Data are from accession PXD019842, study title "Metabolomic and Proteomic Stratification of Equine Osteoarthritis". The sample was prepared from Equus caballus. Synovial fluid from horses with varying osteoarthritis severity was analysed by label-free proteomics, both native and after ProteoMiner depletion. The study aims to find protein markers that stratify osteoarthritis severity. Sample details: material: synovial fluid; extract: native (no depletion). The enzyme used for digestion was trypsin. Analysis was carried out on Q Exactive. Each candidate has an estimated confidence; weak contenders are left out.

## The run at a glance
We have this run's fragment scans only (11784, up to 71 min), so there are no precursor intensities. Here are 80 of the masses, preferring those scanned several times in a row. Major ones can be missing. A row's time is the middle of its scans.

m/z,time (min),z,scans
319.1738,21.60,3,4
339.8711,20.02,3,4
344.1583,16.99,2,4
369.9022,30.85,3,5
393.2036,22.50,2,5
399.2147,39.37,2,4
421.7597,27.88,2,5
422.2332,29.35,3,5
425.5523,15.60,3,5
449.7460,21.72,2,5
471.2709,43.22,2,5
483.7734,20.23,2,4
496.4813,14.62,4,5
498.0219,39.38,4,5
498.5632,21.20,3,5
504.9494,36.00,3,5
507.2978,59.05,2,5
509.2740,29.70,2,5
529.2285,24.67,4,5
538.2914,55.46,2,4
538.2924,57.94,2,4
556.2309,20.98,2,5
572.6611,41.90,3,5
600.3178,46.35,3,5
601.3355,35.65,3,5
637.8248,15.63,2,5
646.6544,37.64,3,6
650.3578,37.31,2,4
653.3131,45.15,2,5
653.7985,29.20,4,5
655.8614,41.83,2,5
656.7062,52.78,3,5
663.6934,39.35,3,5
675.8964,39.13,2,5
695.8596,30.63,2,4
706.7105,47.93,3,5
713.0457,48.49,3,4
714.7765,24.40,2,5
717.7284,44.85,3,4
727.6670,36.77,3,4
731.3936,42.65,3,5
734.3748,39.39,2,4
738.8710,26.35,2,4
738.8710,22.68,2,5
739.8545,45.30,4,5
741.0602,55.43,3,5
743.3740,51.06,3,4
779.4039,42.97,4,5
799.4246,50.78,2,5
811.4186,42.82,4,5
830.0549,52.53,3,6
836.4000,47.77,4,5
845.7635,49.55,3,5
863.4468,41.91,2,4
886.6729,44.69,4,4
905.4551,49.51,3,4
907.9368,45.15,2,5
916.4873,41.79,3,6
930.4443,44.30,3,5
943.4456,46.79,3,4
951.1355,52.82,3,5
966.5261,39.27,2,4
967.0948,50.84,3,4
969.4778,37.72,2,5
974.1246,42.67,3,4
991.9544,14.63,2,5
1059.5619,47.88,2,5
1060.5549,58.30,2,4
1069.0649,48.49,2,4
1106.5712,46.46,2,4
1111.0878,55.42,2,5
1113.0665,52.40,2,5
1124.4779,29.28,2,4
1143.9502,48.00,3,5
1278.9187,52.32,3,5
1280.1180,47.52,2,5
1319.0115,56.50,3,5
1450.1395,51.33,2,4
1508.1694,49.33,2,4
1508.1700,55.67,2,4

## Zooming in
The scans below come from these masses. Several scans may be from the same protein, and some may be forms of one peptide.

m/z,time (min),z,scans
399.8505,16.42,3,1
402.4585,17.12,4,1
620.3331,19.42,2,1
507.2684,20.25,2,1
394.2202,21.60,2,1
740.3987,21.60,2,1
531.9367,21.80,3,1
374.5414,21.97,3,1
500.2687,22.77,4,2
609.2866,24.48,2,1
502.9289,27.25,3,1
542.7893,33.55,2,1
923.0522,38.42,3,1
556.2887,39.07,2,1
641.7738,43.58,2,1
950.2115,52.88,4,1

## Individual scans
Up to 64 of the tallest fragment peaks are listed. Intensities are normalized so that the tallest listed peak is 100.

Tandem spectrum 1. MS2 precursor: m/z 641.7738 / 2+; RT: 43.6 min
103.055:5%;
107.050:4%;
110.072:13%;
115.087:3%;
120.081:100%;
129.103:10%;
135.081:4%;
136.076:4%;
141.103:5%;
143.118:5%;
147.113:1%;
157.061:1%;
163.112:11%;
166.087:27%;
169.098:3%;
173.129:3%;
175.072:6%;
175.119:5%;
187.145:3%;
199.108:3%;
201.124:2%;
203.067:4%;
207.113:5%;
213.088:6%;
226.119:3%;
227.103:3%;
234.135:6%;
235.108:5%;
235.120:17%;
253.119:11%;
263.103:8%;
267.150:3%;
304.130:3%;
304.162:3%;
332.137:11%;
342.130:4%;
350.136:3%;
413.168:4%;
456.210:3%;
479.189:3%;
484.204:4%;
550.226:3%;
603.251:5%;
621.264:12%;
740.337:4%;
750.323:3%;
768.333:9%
Proposed peptide: HPDEAAFFDSF (99%)
Fragment matches: 110.07 [immonium H]; 120.08 [immonium F]; 166.09 [y1+]; 175.07 [int. DS-CO]; 203.07 [int. DS]; 213.09 [int. PD]; 235.11 [y2-H2O+]; 235.12 [b2+]; 253.12 [y2+]; 263.10 [int. FD]; 332.14 [b3-H2O+]; 342.13 [int. PDE]; 350.14 [y3-H2O+]; 413.17 [int. PDEA]; 479.19 [b4+]; 484.20 [int. PDEAA]; 550.23 [b5+]; 603.25 [b6-H2O+]; 621.26 [b6+]; 740.34 [a7+]; 750.32 [b7-H2O+]; 768.33 [b7+]

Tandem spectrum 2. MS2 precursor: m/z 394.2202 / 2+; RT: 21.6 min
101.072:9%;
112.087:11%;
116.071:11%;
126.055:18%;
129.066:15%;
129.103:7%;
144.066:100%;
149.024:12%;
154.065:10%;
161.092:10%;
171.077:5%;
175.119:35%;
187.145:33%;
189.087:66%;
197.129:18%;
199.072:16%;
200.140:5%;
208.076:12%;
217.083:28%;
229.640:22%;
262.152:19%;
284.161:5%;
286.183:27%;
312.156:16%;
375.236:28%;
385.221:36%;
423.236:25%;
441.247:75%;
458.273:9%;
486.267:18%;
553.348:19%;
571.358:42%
Proposed peptide: SEVPLSR (90%)
Fragment matches: 112.09 [immonium R-NH3]; 175.12 [y1+]; 189.09 [a2+]; 197.13 [int. VP]; 199.07 [b2-H2O+]; 217.08 [b2+]; 262.15 [y2+]; 286.18 [y5++]; 375.24 [y3+]; 553.35 [y5-H2O+]; 571.36 [y5+]

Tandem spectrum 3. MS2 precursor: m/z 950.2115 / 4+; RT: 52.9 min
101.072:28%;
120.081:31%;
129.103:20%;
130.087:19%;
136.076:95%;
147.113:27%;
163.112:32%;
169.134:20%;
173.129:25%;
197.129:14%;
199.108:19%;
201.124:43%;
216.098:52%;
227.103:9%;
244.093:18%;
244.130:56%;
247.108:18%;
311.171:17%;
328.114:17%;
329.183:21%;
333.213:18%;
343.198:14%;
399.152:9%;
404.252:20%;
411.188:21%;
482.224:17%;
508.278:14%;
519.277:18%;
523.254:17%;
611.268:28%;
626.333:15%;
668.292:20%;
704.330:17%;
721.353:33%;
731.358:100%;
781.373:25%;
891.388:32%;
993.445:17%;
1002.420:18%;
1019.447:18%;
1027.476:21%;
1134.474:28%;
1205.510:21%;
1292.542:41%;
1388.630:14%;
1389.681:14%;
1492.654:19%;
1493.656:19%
Proposed peptide: SGVVTNYPPSEAEGLYTVISQLSLSADQC(cam)PDDASVK (90%)
Fragment matches: 101.07 [immonium Q]; 129.10 [y1-H2O+]; 130.09 [y1-NH3+]; 136.08 [immonium Y]; 147.11 [y1+]; 173.13 [int. VT-CO]; 201.12 [int. VT]; 216.10 [int. TN]; 244.09 [int. DQ]; 244.13 [b3+]; 311.17 [int. ISQ-H2O]; 328.11 [int. PDD]; 329.18 [int. ISQ]; 333.21 [y3+]; 343.20 [b4+]; 399.15 [int. PDDA]; 404.25 [y4+]; 411.19 [int. PPSE]; 482.22 [int. PPSEA]; 519.28 [y5+]; 611.27 [int. PPSEAE]; 704.33 [b7-NH3+]; 721.35 [b7+]; 731.36 [y7+]; 891.39 [y8+]; 1002.42 [y9-NH3+]; 1019.45 [y9+]; 1134.47 [y10+]; 1205.51 [y11+]; 1292.54 [y12+]; 1388.63 [b14+]; 1492.65 [y14+]; 1493.66 [y14+ iso1]

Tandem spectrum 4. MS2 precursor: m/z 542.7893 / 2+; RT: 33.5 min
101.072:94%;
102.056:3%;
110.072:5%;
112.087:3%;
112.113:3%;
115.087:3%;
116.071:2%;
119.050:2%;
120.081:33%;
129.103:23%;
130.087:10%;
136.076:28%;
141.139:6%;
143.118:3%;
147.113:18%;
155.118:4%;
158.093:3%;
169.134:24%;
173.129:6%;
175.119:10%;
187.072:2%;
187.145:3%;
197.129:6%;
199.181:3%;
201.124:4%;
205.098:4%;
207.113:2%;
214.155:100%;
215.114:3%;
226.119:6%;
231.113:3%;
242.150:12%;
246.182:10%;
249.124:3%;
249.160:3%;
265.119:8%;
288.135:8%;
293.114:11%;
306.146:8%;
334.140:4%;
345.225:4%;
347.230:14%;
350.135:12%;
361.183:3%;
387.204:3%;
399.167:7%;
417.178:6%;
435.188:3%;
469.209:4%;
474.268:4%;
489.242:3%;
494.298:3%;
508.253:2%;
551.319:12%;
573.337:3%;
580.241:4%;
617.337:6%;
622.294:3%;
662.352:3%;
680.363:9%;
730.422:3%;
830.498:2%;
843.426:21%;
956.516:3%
Proposed peptide: (cam)-ALYEGFTVK (85%)
Fragment matches: 101.07 [a1+]; 102.06 [immonium E]; 120.08 [immonium F]; 129.10 [y1-H2O+]; 130.09 [y1-NH3+]; 136.08 [immonium Y]; 147.11 [y1+]; 173.13 [int. TV-CO]; 187.07 [int. EG]; 201.12 [int. TV]; 205.10 [int. GF]; 214.16 [a2+]; 231.11 [int. FT-H2O]; 242.15 [b2+]; 246.18 [y2+]; 249.12 [int. FT]; 265.12 [int. YE-CO]; 288.14 [int. GFT-H2O]; 293.11 [int. YE]; 306.15 [int. GFT]; 334.14 [int. EGF]; 347.23 [y3+]; 350.14 [int. YEG]; 387.20 [b3-H2O+]; 435.19 [int. EGFT]; 494.30 [y4+]; 551.32 [y5+]; 662.35 [y6-H2O+]; 680.36 [y6+]; 843.43 [y7+]; 956.52 [y8+]

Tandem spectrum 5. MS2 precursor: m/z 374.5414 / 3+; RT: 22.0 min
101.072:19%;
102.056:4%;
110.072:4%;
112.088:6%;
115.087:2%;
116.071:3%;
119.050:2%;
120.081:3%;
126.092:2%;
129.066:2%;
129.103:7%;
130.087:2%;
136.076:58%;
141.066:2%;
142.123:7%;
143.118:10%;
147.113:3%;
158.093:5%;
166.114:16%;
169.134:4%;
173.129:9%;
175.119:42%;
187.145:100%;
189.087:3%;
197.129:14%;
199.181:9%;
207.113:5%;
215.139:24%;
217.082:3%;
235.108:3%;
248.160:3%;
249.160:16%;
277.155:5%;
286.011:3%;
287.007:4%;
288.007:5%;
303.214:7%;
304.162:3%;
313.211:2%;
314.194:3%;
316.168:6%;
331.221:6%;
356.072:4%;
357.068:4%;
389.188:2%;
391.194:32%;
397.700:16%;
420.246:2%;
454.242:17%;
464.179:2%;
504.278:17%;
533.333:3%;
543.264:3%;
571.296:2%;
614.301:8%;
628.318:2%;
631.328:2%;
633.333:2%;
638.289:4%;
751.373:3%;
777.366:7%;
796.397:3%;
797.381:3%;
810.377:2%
Proposed peptide: TLLTDSATTAK (98%)
Fragment matches: 129.10 [y1-H2O+]; 130.09 [y1-NH3+]; 147.11 [y1+]; 187.15 [a2+]; 197.13 [b2-H2O+]; 215.14 [b2+]; 389.19 [y8-NH3++]; 397.70 [y8++]; 420.25 [y4+]; 454.24 [y9++]; 631.33 [b6+]; 777.37 [y8-NH3+]

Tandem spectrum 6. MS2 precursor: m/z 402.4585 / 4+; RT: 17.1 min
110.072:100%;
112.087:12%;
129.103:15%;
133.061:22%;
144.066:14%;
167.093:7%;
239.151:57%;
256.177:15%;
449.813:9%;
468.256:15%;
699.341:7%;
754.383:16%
Proposed peptide: VRPDSSGHGNTRPIN (90%)
Fragment matches: 110.07 [immonium H]; 112.09 [immonium R-NH3]; 133.06 [y1+]; 239.15 [b2-NH3+]; 256.18 [b2+]; 468.26 [b4+]; 699.34 [b7+]

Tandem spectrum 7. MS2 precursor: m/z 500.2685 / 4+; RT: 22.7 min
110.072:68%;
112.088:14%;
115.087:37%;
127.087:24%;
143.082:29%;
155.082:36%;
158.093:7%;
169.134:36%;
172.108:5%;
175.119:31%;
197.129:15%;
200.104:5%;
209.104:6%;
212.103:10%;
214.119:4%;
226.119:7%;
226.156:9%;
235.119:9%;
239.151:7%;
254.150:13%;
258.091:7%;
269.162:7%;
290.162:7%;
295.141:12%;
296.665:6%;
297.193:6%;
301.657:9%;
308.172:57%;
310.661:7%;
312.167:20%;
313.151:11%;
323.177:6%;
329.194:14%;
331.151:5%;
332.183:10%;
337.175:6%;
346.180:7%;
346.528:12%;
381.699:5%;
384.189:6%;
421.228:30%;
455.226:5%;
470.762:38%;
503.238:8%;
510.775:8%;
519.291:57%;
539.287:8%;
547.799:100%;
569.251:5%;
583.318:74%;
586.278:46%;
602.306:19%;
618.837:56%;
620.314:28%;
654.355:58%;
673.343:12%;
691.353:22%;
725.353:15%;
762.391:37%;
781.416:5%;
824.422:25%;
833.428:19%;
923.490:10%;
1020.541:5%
Proposed peptide: VAHPNTAAAAGPVVRPC(cam)PGR (99%)
Fragment matches: 110.07 [immonium H]; 112.09 [immonium R-NH3]; 115.09 [int. AA-CO]; 127.09 [int. GP-CO]; 143.08 [int. AA]; 155.08 [int. GP]; 158.09 [y1-NH3+]; 169.13 [int. PV-CO]; 175.12 [y1+]; 197.13 [int. PV]; 200.10 [int. AAG]; 209.10 [int. AH]; 212.10 [int. PN]; 214.12 [int. AAA]; 226.12 [int. AGP]; 235.12 [int. HP]; 254.15 [int. GPV]; 258.09 [int. PC(cam)]; 290.16 [b3-H2O+]; 295.14 [int. PNT-H2O]; 301.66 [b6-H2O++]; 308.17 [b3+]; 310.66 [b6++]; 312.17 [y3-NH3+]; 313.15 [int. PNT]; 329.19 [y3+]; 337.18 [b7-H2O++]; 346.18 [b7++]; 346.53 [y9+++]; 381.70 [b8++]; 384.19 [int. PNTA]; 421.23 [y7++]; 455.23 [int. PNTAA]; 470.76 [y8++]; 510.78 [y9-NH3++]; 519.29 [y9++]; 539.29 [y10-NH3++]; 547.80 [y10++]; 569.25 [y5-NH3+]; 583.32 [y11++]; 586.28 [y5+]; 602.31 [b6-H2O+]; 618.84 [y12++]; 620.31 [b6+]; 654.36 [y13++]; 673.34 [b7-H2O+]; 691.35 [b7+]; 725.35 [y6-NH3+]; 762.39 [b8+]; 824.42 [y7-NH3+]; 833.43 [b9+]; 923.49 [y8-NH3+]; 1020.54 [y9-NH3+]

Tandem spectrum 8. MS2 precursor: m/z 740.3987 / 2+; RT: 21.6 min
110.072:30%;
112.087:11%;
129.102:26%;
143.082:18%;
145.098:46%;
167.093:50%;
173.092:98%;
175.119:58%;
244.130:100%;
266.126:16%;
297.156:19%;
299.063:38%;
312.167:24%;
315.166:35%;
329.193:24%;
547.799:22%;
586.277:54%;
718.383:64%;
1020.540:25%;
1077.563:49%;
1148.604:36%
Compared with scan 7, this peptide measures about 518.26 Da lighter. Shared peaks include scan 7's y1+, y3+, y5+ and y10++. Shifted by that mass: scan 7's b7+ to 173.09 (b2+ here), b8+ to 244.13 (b3+ here), b9+ to 315.17 (b4+ here).
Proposed peptide: TAAAAGPVVRPC(cam)PGR (99%)
Fragment matches: 112.09 [immonium R-NH3]; 143.08 [int. AA]; 145.10 [a2+]; 173.09 [b2+]; 175.12 [y1+]; 244.13 [b3+]; 297.16 [b4-H2O+]; 312.17 [y3-NH3+]; 315.17 [b4+]; 329.19 [y3+]; 547.80 [y10++]; 586.28 [y5+]; 1020.54 [y9-NH3+]; 1077.56 [y10-NH3+]; 1148.60 [y11-NH3+]

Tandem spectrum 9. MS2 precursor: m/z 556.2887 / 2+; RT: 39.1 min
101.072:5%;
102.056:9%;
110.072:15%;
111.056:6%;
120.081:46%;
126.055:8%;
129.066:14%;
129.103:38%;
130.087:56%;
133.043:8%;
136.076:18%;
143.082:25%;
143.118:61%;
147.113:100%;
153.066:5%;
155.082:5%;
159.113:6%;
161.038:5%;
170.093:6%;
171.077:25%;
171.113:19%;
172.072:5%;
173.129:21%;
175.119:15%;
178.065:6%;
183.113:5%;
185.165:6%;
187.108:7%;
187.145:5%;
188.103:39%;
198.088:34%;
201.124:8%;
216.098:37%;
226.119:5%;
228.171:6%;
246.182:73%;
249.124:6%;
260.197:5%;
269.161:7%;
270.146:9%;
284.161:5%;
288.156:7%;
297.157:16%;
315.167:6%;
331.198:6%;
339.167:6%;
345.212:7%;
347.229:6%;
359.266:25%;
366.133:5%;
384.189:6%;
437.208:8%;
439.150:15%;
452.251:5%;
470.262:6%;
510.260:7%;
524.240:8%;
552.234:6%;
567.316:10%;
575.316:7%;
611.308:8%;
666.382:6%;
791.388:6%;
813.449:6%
Proposed peptide: NTVSVTC(triox)LVK (90%)
Fragment matches: 129.10 [y1-H2O+]; 130.09 [y1-NH3+]; 147.11 [y1+]; 159.11 [int. VS-CO]; 173.13 [int. TV-CO]; 183.11 [int. TV-H2O]; 187.11 [int. VS]; 188.10 [a2+]; 198.09 [b2-H2O+]; 201.12 [int. TV]; 216.10 [b2+]; 228.17 [y2-H2O+]; 246.18 [y2+]; 270.15 [int. TVS-H2O]; 288.16 [int. TVS]; 297.16 [b3-H2O+]; 315.17 [b3+]; 359.27 [y3+]; 366.13 [int. TC(triox)L]; 384.19 [b4-H2O+]; 439.15 [int. SVTC(triox)]; 510.26 [y4+]; 611.31 [y5+]

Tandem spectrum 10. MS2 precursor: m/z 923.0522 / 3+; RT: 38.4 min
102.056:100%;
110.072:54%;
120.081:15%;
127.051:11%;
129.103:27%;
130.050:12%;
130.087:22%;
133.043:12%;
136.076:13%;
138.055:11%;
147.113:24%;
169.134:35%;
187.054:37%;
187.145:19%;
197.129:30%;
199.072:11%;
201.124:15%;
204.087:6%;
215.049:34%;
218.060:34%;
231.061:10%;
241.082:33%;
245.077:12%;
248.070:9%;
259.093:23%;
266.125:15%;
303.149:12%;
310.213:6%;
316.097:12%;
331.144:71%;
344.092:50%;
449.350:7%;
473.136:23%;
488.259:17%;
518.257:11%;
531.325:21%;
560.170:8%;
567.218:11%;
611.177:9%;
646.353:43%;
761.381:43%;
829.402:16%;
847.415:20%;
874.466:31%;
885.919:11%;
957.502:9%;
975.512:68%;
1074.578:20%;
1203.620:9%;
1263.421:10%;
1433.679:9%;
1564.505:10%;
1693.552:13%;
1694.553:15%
Proposed peptide: C(pyrocam)AEESC(cam)FMHQADDEVTLDDRLDK (75%)
Fragment matches: 102.06 [immonium E]; 110.07 [immonium H]; 120.08 [immonium F]; 129.10 [y1-H2O+]; 130.09 [y1-NH3+]; 133.04 [immonium C(cam)]; 147.11 [y1+]; 187.05 [a2+]; 201.12 [int. VT]; 215.05 [b2+]; 231.06 [int. DD]; 241.08 [int. EE-H2O]; 245.08 [int. DE]; 248.07 [int. SC(cam)]; 259.09 [int. EE]; 266.13 [int. HQ]; 316.10 [a3+]; 344.09 [b3+]; 473.14 [b4+]; 488.26 [y8++]; 531.33 [y4+]; 560.17 [b5+]; 646.35 [y5+]; 761.38 [y6+]; 874.47 [y7+]; 957.50 [y8-H2O+]; 975.51 [y8+]; 1074.58 [y9+]; 1203.62 [y10+]; 1263.42 [b10+]; 1433.68 [y12+]; 1564.51 [b13+]; 1693.55 [b14+]; 1694.55 [b14+ iso1]

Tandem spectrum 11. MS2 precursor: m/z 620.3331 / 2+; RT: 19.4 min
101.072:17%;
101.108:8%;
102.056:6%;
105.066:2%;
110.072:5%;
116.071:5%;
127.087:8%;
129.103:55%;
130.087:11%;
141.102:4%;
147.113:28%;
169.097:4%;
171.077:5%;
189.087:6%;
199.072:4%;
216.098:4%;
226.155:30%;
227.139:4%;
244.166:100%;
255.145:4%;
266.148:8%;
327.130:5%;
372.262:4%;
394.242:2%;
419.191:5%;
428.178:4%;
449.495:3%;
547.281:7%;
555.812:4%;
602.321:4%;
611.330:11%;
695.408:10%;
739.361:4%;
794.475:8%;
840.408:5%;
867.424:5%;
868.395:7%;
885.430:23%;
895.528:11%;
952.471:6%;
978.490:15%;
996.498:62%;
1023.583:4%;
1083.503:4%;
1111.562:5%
Proposed peptide: unidentified

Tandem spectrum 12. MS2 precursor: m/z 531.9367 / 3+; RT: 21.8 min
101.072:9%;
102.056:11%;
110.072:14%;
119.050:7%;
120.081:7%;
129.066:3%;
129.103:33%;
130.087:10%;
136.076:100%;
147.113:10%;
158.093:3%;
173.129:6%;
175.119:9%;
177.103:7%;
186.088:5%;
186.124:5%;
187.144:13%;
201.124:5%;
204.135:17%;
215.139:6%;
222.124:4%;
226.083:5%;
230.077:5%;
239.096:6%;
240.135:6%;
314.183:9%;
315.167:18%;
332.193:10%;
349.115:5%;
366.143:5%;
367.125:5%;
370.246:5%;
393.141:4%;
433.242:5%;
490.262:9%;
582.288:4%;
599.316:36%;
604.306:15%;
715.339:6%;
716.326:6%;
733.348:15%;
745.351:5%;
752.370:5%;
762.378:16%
Proposed peptide: KQINDYVENGTQGK (99%)
Fragment matches: 101.07 [immonium Q]; 102.06 [immonium E]; 129.10 [y1-H2O+]; 130.09 [y1-NH3+]; 136.08 [immonium Y]; 147.11 [y1+]; 158.09 [int. QG-CO]; 186.09 [int. QG]; 186.12 [y2-H2O+]; 204.14 [y2+]; 230.08 [int. ND]; 240.14 [b2-NH3+]; 314.18 [y3-H2O+]; 315.17 [y3-NH3+]; 332.19 [y3+]; 370.25 [b3+]; 393.14 [int. NDY]; 433.24 [y4+]; 490.26 [y5+]; 582.29 [b5-NH3+]; 599.32 [b5+]; 604.31 [y6+]; 715.34 [y7-H2O+]; 716.33 [y7-NH3+]; 733.35 [y7+]; 745.35 [b6-NH3+]; 762.38 [b6+]

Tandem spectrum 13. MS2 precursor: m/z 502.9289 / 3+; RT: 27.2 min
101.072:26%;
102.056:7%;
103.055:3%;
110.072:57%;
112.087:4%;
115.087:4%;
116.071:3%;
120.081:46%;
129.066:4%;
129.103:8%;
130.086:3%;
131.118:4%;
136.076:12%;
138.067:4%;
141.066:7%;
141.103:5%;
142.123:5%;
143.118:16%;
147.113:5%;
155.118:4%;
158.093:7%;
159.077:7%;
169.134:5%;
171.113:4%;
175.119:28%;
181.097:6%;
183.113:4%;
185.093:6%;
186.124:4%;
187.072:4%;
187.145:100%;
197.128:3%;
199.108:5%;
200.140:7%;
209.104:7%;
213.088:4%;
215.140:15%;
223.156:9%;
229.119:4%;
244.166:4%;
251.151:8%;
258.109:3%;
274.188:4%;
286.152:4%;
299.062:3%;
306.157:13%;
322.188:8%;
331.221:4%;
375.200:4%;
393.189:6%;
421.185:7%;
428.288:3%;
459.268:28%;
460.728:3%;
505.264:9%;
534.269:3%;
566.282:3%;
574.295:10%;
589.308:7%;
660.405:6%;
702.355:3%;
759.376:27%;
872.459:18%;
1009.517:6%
Proposed peptide: TLDPAHLGQN(deam)GVQR (99%)
Fragment matches: 101.07 [immonium Q]; 110.07 [immonium H]; 112.09 [immonium R-NH3]; 143.12 [int. LG-CO]; 158.09 [y1-NH3+]; 171.11 [int. LG]; 175.12 [y1+]; 185.09 [int. DP-CO]; 187.15 [a2+]; 197.13 [b2-H2O+]; 209.10 [int. AH]; 213.09 [int. DP]; 215.14 [b2+]; 223.16 [int. HL-CO]; 229.12 [int. LD]; 251.15 [int. HL]; 286.15 [y2-NH3+]; 306.16 [int. PAH]; 322.19 [int. AHL]; 421.19 [int. DPAH]; 459.27 [y4+]; 505.26 [y9++]; 574.30 [y5+]; 589.31 [y11++]; 702.36 [y6+]; 759.38 [y7+]; 872.46 [y8+]; 1009.52 [y9+]

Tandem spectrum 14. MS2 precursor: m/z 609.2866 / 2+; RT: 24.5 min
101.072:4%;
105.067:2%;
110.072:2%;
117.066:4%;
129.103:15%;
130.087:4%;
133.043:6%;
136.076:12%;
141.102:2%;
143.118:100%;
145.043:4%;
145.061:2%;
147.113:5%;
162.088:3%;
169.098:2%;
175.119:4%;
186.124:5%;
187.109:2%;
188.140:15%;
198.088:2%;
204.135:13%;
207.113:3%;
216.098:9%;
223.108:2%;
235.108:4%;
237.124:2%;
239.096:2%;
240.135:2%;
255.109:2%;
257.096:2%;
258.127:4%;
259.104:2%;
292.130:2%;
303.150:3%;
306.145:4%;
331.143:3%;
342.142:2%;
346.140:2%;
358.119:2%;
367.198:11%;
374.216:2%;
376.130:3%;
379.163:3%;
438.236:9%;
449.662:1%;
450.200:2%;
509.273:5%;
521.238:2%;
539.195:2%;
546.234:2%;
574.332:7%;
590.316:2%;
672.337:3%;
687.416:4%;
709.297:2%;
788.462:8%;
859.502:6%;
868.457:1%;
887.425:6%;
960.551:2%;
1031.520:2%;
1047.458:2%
Proposed peptide: (cam)-LC(cam)SQYAAYGK (80%) / (cam)-IC(cam)SQYAAYGK (10%)
These differ only by I and L, which have the same mass.
Fragment matches, taking the likeliest candidate: 101.07 [immonium Q]; 129.10 [y1-H2O+]; 130.09 [y1-NH3+]; 133.04 [immonium C(cam)]; 136.08 [immonium Y]; 143.12 [a1+]; 147.11 [y1+]; 186.12 [y2-H2O+]; 187.11 [y2-NH3+]; 198.09 [int. SQ-H2O]; 204.14 [y2+]; 207.11 [int. YA-CO]; 216.10 [int. SQ]; 235.11 [int. YA]; 292.13 [int. QY]; 303.15 [a2+]; 306.15 [int. YAA]; 331.14 [b2+]; 358.12 [int. C(cam)SQ-H2O]; 367.20 [y3+]; 376.13 [int. C(cam)SQ]; 379.16 [int. SQY]; 438.24 [y4+]; 450.20 [int. SQYA]; 509.27 [y5+]; 539.20 [int. C(cam)SQY]; 546.23 [b4+]; 672.34 [y6+]; 709.30 [b5+]; 887.43 [y8+]; 1047.46 [y9+]

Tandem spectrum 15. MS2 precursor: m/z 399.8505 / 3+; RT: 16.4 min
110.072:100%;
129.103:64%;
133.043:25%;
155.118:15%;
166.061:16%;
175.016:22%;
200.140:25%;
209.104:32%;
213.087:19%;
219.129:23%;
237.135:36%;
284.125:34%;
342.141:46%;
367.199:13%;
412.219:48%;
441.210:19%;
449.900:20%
Proposed peptide: KAPDAGGC(cam)VHAD (90%)
Fragment matches: 110.07 [immonium H]; 133.04 [immonium C(cam)]; 200.14 [b2+]; 209.10 [int. HA]; 213.09 [int. PD]; 237.14 [int. VH]; 284.13 [int. APD]; 342.14 [y3+]; 412.22 [b4+]; 441.21 [y4+]

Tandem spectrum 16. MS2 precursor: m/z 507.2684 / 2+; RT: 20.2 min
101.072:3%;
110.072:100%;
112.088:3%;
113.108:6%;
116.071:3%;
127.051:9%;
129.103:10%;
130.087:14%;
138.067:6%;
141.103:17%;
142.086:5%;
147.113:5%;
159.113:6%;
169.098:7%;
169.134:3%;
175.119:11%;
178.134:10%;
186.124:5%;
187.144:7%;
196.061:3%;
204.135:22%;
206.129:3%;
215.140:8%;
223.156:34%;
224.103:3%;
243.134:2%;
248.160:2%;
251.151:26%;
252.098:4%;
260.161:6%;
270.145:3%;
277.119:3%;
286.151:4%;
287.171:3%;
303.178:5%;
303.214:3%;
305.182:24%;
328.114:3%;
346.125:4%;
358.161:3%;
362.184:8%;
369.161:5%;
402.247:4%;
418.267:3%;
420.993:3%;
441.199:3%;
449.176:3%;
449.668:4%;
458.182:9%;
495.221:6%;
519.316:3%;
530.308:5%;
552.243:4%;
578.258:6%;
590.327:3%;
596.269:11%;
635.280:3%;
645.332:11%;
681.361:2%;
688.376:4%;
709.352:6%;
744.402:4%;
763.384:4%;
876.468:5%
Proposed peptide: none found

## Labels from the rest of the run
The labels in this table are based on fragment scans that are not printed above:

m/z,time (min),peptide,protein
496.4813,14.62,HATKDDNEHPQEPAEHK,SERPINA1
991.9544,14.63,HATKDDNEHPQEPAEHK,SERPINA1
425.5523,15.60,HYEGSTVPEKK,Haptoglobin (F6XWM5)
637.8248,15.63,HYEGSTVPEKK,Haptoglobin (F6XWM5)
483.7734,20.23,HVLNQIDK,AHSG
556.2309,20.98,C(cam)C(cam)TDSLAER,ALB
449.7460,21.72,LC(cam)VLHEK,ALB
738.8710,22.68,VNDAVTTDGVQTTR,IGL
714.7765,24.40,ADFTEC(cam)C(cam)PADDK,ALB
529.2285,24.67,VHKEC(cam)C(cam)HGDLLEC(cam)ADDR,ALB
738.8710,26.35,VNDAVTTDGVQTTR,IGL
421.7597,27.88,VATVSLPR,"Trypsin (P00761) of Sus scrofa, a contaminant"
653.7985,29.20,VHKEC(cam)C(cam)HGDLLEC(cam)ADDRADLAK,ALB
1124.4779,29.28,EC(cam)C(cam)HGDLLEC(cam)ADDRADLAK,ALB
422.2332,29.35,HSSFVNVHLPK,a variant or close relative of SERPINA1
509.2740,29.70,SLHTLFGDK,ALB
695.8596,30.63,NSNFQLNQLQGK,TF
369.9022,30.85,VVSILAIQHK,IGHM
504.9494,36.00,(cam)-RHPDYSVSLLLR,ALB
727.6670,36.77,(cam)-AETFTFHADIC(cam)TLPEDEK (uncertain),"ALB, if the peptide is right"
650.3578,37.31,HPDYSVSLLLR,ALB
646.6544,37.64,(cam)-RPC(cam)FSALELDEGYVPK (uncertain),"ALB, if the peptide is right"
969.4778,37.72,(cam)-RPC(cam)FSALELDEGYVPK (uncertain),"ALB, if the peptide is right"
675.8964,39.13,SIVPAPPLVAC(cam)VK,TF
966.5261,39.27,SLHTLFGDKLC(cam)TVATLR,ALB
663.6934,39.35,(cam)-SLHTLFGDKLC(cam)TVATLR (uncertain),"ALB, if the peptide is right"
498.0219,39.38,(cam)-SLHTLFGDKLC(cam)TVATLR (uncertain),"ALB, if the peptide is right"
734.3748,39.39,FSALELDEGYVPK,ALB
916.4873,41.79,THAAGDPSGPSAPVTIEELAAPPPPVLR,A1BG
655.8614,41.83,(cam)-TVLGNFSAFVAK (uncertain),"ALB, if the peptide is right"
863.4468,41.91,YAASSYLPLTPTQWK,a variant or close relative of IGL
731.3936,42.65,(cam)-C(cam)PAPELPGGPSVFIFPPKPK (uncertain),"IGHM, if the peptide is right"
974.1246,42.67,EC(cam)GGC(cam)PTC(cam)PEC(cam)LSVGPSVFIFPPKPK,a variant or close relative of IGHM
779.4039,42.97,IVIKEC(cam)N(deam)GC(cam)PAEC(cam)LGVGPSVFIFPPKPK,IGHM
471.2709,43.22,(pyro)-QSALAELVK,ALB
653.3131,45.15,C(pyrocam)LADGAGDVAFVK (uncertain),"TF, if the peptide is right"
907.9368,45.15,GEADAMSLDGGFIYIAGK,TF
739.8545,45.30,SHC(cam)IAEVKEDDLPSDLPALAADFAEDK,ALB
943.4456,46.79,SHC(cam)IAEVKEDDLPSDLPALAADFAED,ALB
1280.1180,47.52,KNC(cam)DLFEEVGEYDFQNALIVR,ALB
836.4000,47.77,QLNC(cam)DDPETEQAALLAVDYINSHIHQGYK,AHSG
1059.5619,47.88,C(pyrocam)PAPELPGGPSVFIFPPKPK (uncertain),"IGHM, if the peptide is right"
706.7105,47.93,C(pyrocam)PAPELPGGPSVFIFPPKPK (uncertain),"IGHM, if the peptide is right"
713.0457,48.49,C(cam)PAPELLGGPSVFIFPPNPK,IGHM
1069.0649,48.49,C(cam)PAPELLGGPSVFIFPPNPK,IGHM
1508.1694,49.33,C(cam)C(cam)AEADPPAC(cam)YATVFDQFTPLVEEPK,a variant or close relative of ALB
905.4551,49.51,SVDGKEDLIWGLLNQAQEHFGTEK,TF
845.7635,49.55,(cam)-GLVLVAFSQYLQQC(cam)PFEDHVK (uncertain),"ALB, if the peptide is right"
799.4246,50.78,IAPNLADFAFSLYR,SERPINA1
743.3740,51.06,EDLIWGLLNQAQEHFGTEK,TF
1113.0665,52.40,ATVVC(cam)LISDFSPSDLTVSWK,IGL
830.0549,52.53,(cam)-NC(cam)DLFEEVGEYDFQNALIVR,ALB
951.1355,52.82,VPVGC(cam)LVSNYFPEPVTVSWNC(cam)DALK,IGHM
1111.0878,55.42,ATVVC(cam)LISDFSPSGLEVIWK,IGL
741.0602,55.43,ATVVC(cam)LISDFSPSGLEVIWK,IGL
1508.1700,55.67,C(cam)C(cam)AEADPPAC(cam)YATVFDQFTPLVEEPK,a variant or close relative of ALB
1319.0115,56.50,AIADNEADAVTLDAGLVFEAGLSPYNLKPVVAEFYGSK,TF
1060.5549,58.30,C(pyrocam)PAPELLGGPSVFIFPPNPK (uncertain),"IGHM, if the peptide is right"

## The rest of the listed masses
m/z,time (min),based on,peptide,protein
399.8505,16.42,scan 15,KAPDAGGC(cam)VHAD,FGB
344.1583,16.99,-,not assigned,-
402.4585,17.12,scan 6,VRPDSSGHGNTRPIN,FGA
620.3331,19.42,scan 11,not assigned,-
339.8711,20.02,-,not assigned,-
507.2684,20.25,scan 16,not assigned,-
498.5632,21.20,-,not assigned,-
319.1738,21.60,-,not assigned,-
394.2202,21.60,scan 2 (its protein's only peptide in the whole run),SEVPLSR,ELMO3 (rests on one peptide)
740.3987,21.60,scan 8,TAAAAGPVVRPC(cam)PGR,AHSG
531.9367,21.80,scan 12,KQINDYVENGTQGK,a variant or close relative of SERPINA1
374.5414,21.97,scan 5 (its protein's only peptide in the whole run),TLLTDSATTAK,MYO7A (rests on one peptide)
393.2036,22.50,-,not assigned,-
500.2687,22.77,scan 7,VAHPNTAAAAGPVVRPC(cam)PGR,AHSG
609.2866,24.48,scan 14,(cam)-LC(cam)SQYAAYGK (I or L uncertain),Vitamin D-binding protein (F6T0P6)
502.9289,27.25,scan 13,TLDPAHLGQN(deam)GVQR,a variant or close relative of Complement C3 (A0A9L0RG95)
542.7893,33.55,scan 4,(cam)-ALYEGFTVK,FGB
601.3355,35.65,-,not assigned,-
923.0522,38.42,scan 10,C(pyrocam)AEESC(cam)FMHQADDEVTLDDRLDK (uncertain),"a variant or close relative of Complement C3 (A0A9L0RG95), if the peptide is right"
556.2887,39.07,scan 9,NTVSVTC(triox)LVK,IGHM
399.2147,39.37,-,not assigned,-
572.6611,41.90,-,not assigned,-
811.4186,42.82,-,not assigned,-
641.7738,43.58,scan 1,HPDEAAFFDSF,FGA
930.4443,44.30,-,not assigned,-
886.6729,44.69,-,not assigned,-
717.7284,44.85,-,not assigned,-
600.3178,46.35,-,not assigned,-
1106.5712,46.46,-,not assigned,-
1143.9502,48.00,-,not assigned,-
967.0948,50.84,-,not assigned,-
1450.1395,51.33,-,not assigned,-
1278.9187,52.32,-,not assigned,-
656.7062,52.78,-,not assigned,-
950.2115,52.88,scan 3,SGVVTNYPPSEAEGLYTVISQLSLSADQC(cam)PDDASVK,Ig-like domain-containing protein (H9GZV1)
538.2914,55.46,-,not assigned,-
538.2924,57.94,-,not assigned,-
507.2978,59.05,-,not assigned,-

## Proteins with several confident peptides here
- Scans 1 and 6: 2 peptides of Fibrinogen alpha chain (FGA, A0A3Q2HTG2). These scans cover residues 499-513 and 622-632 of its 733 residues.
- Scans 4 and 15: 2 peptides of Fibrinogen beta chain (FGB, F6PH38). These scans cover residues 92-103 and 358-366 of its 495 residues.
- Scans 7 and 8: 2 peptides of Alpha-2-HS-glycoprotein (AHSG, A0A5F5Q0V8). These scans cover residues 338-357 of its 363 residues.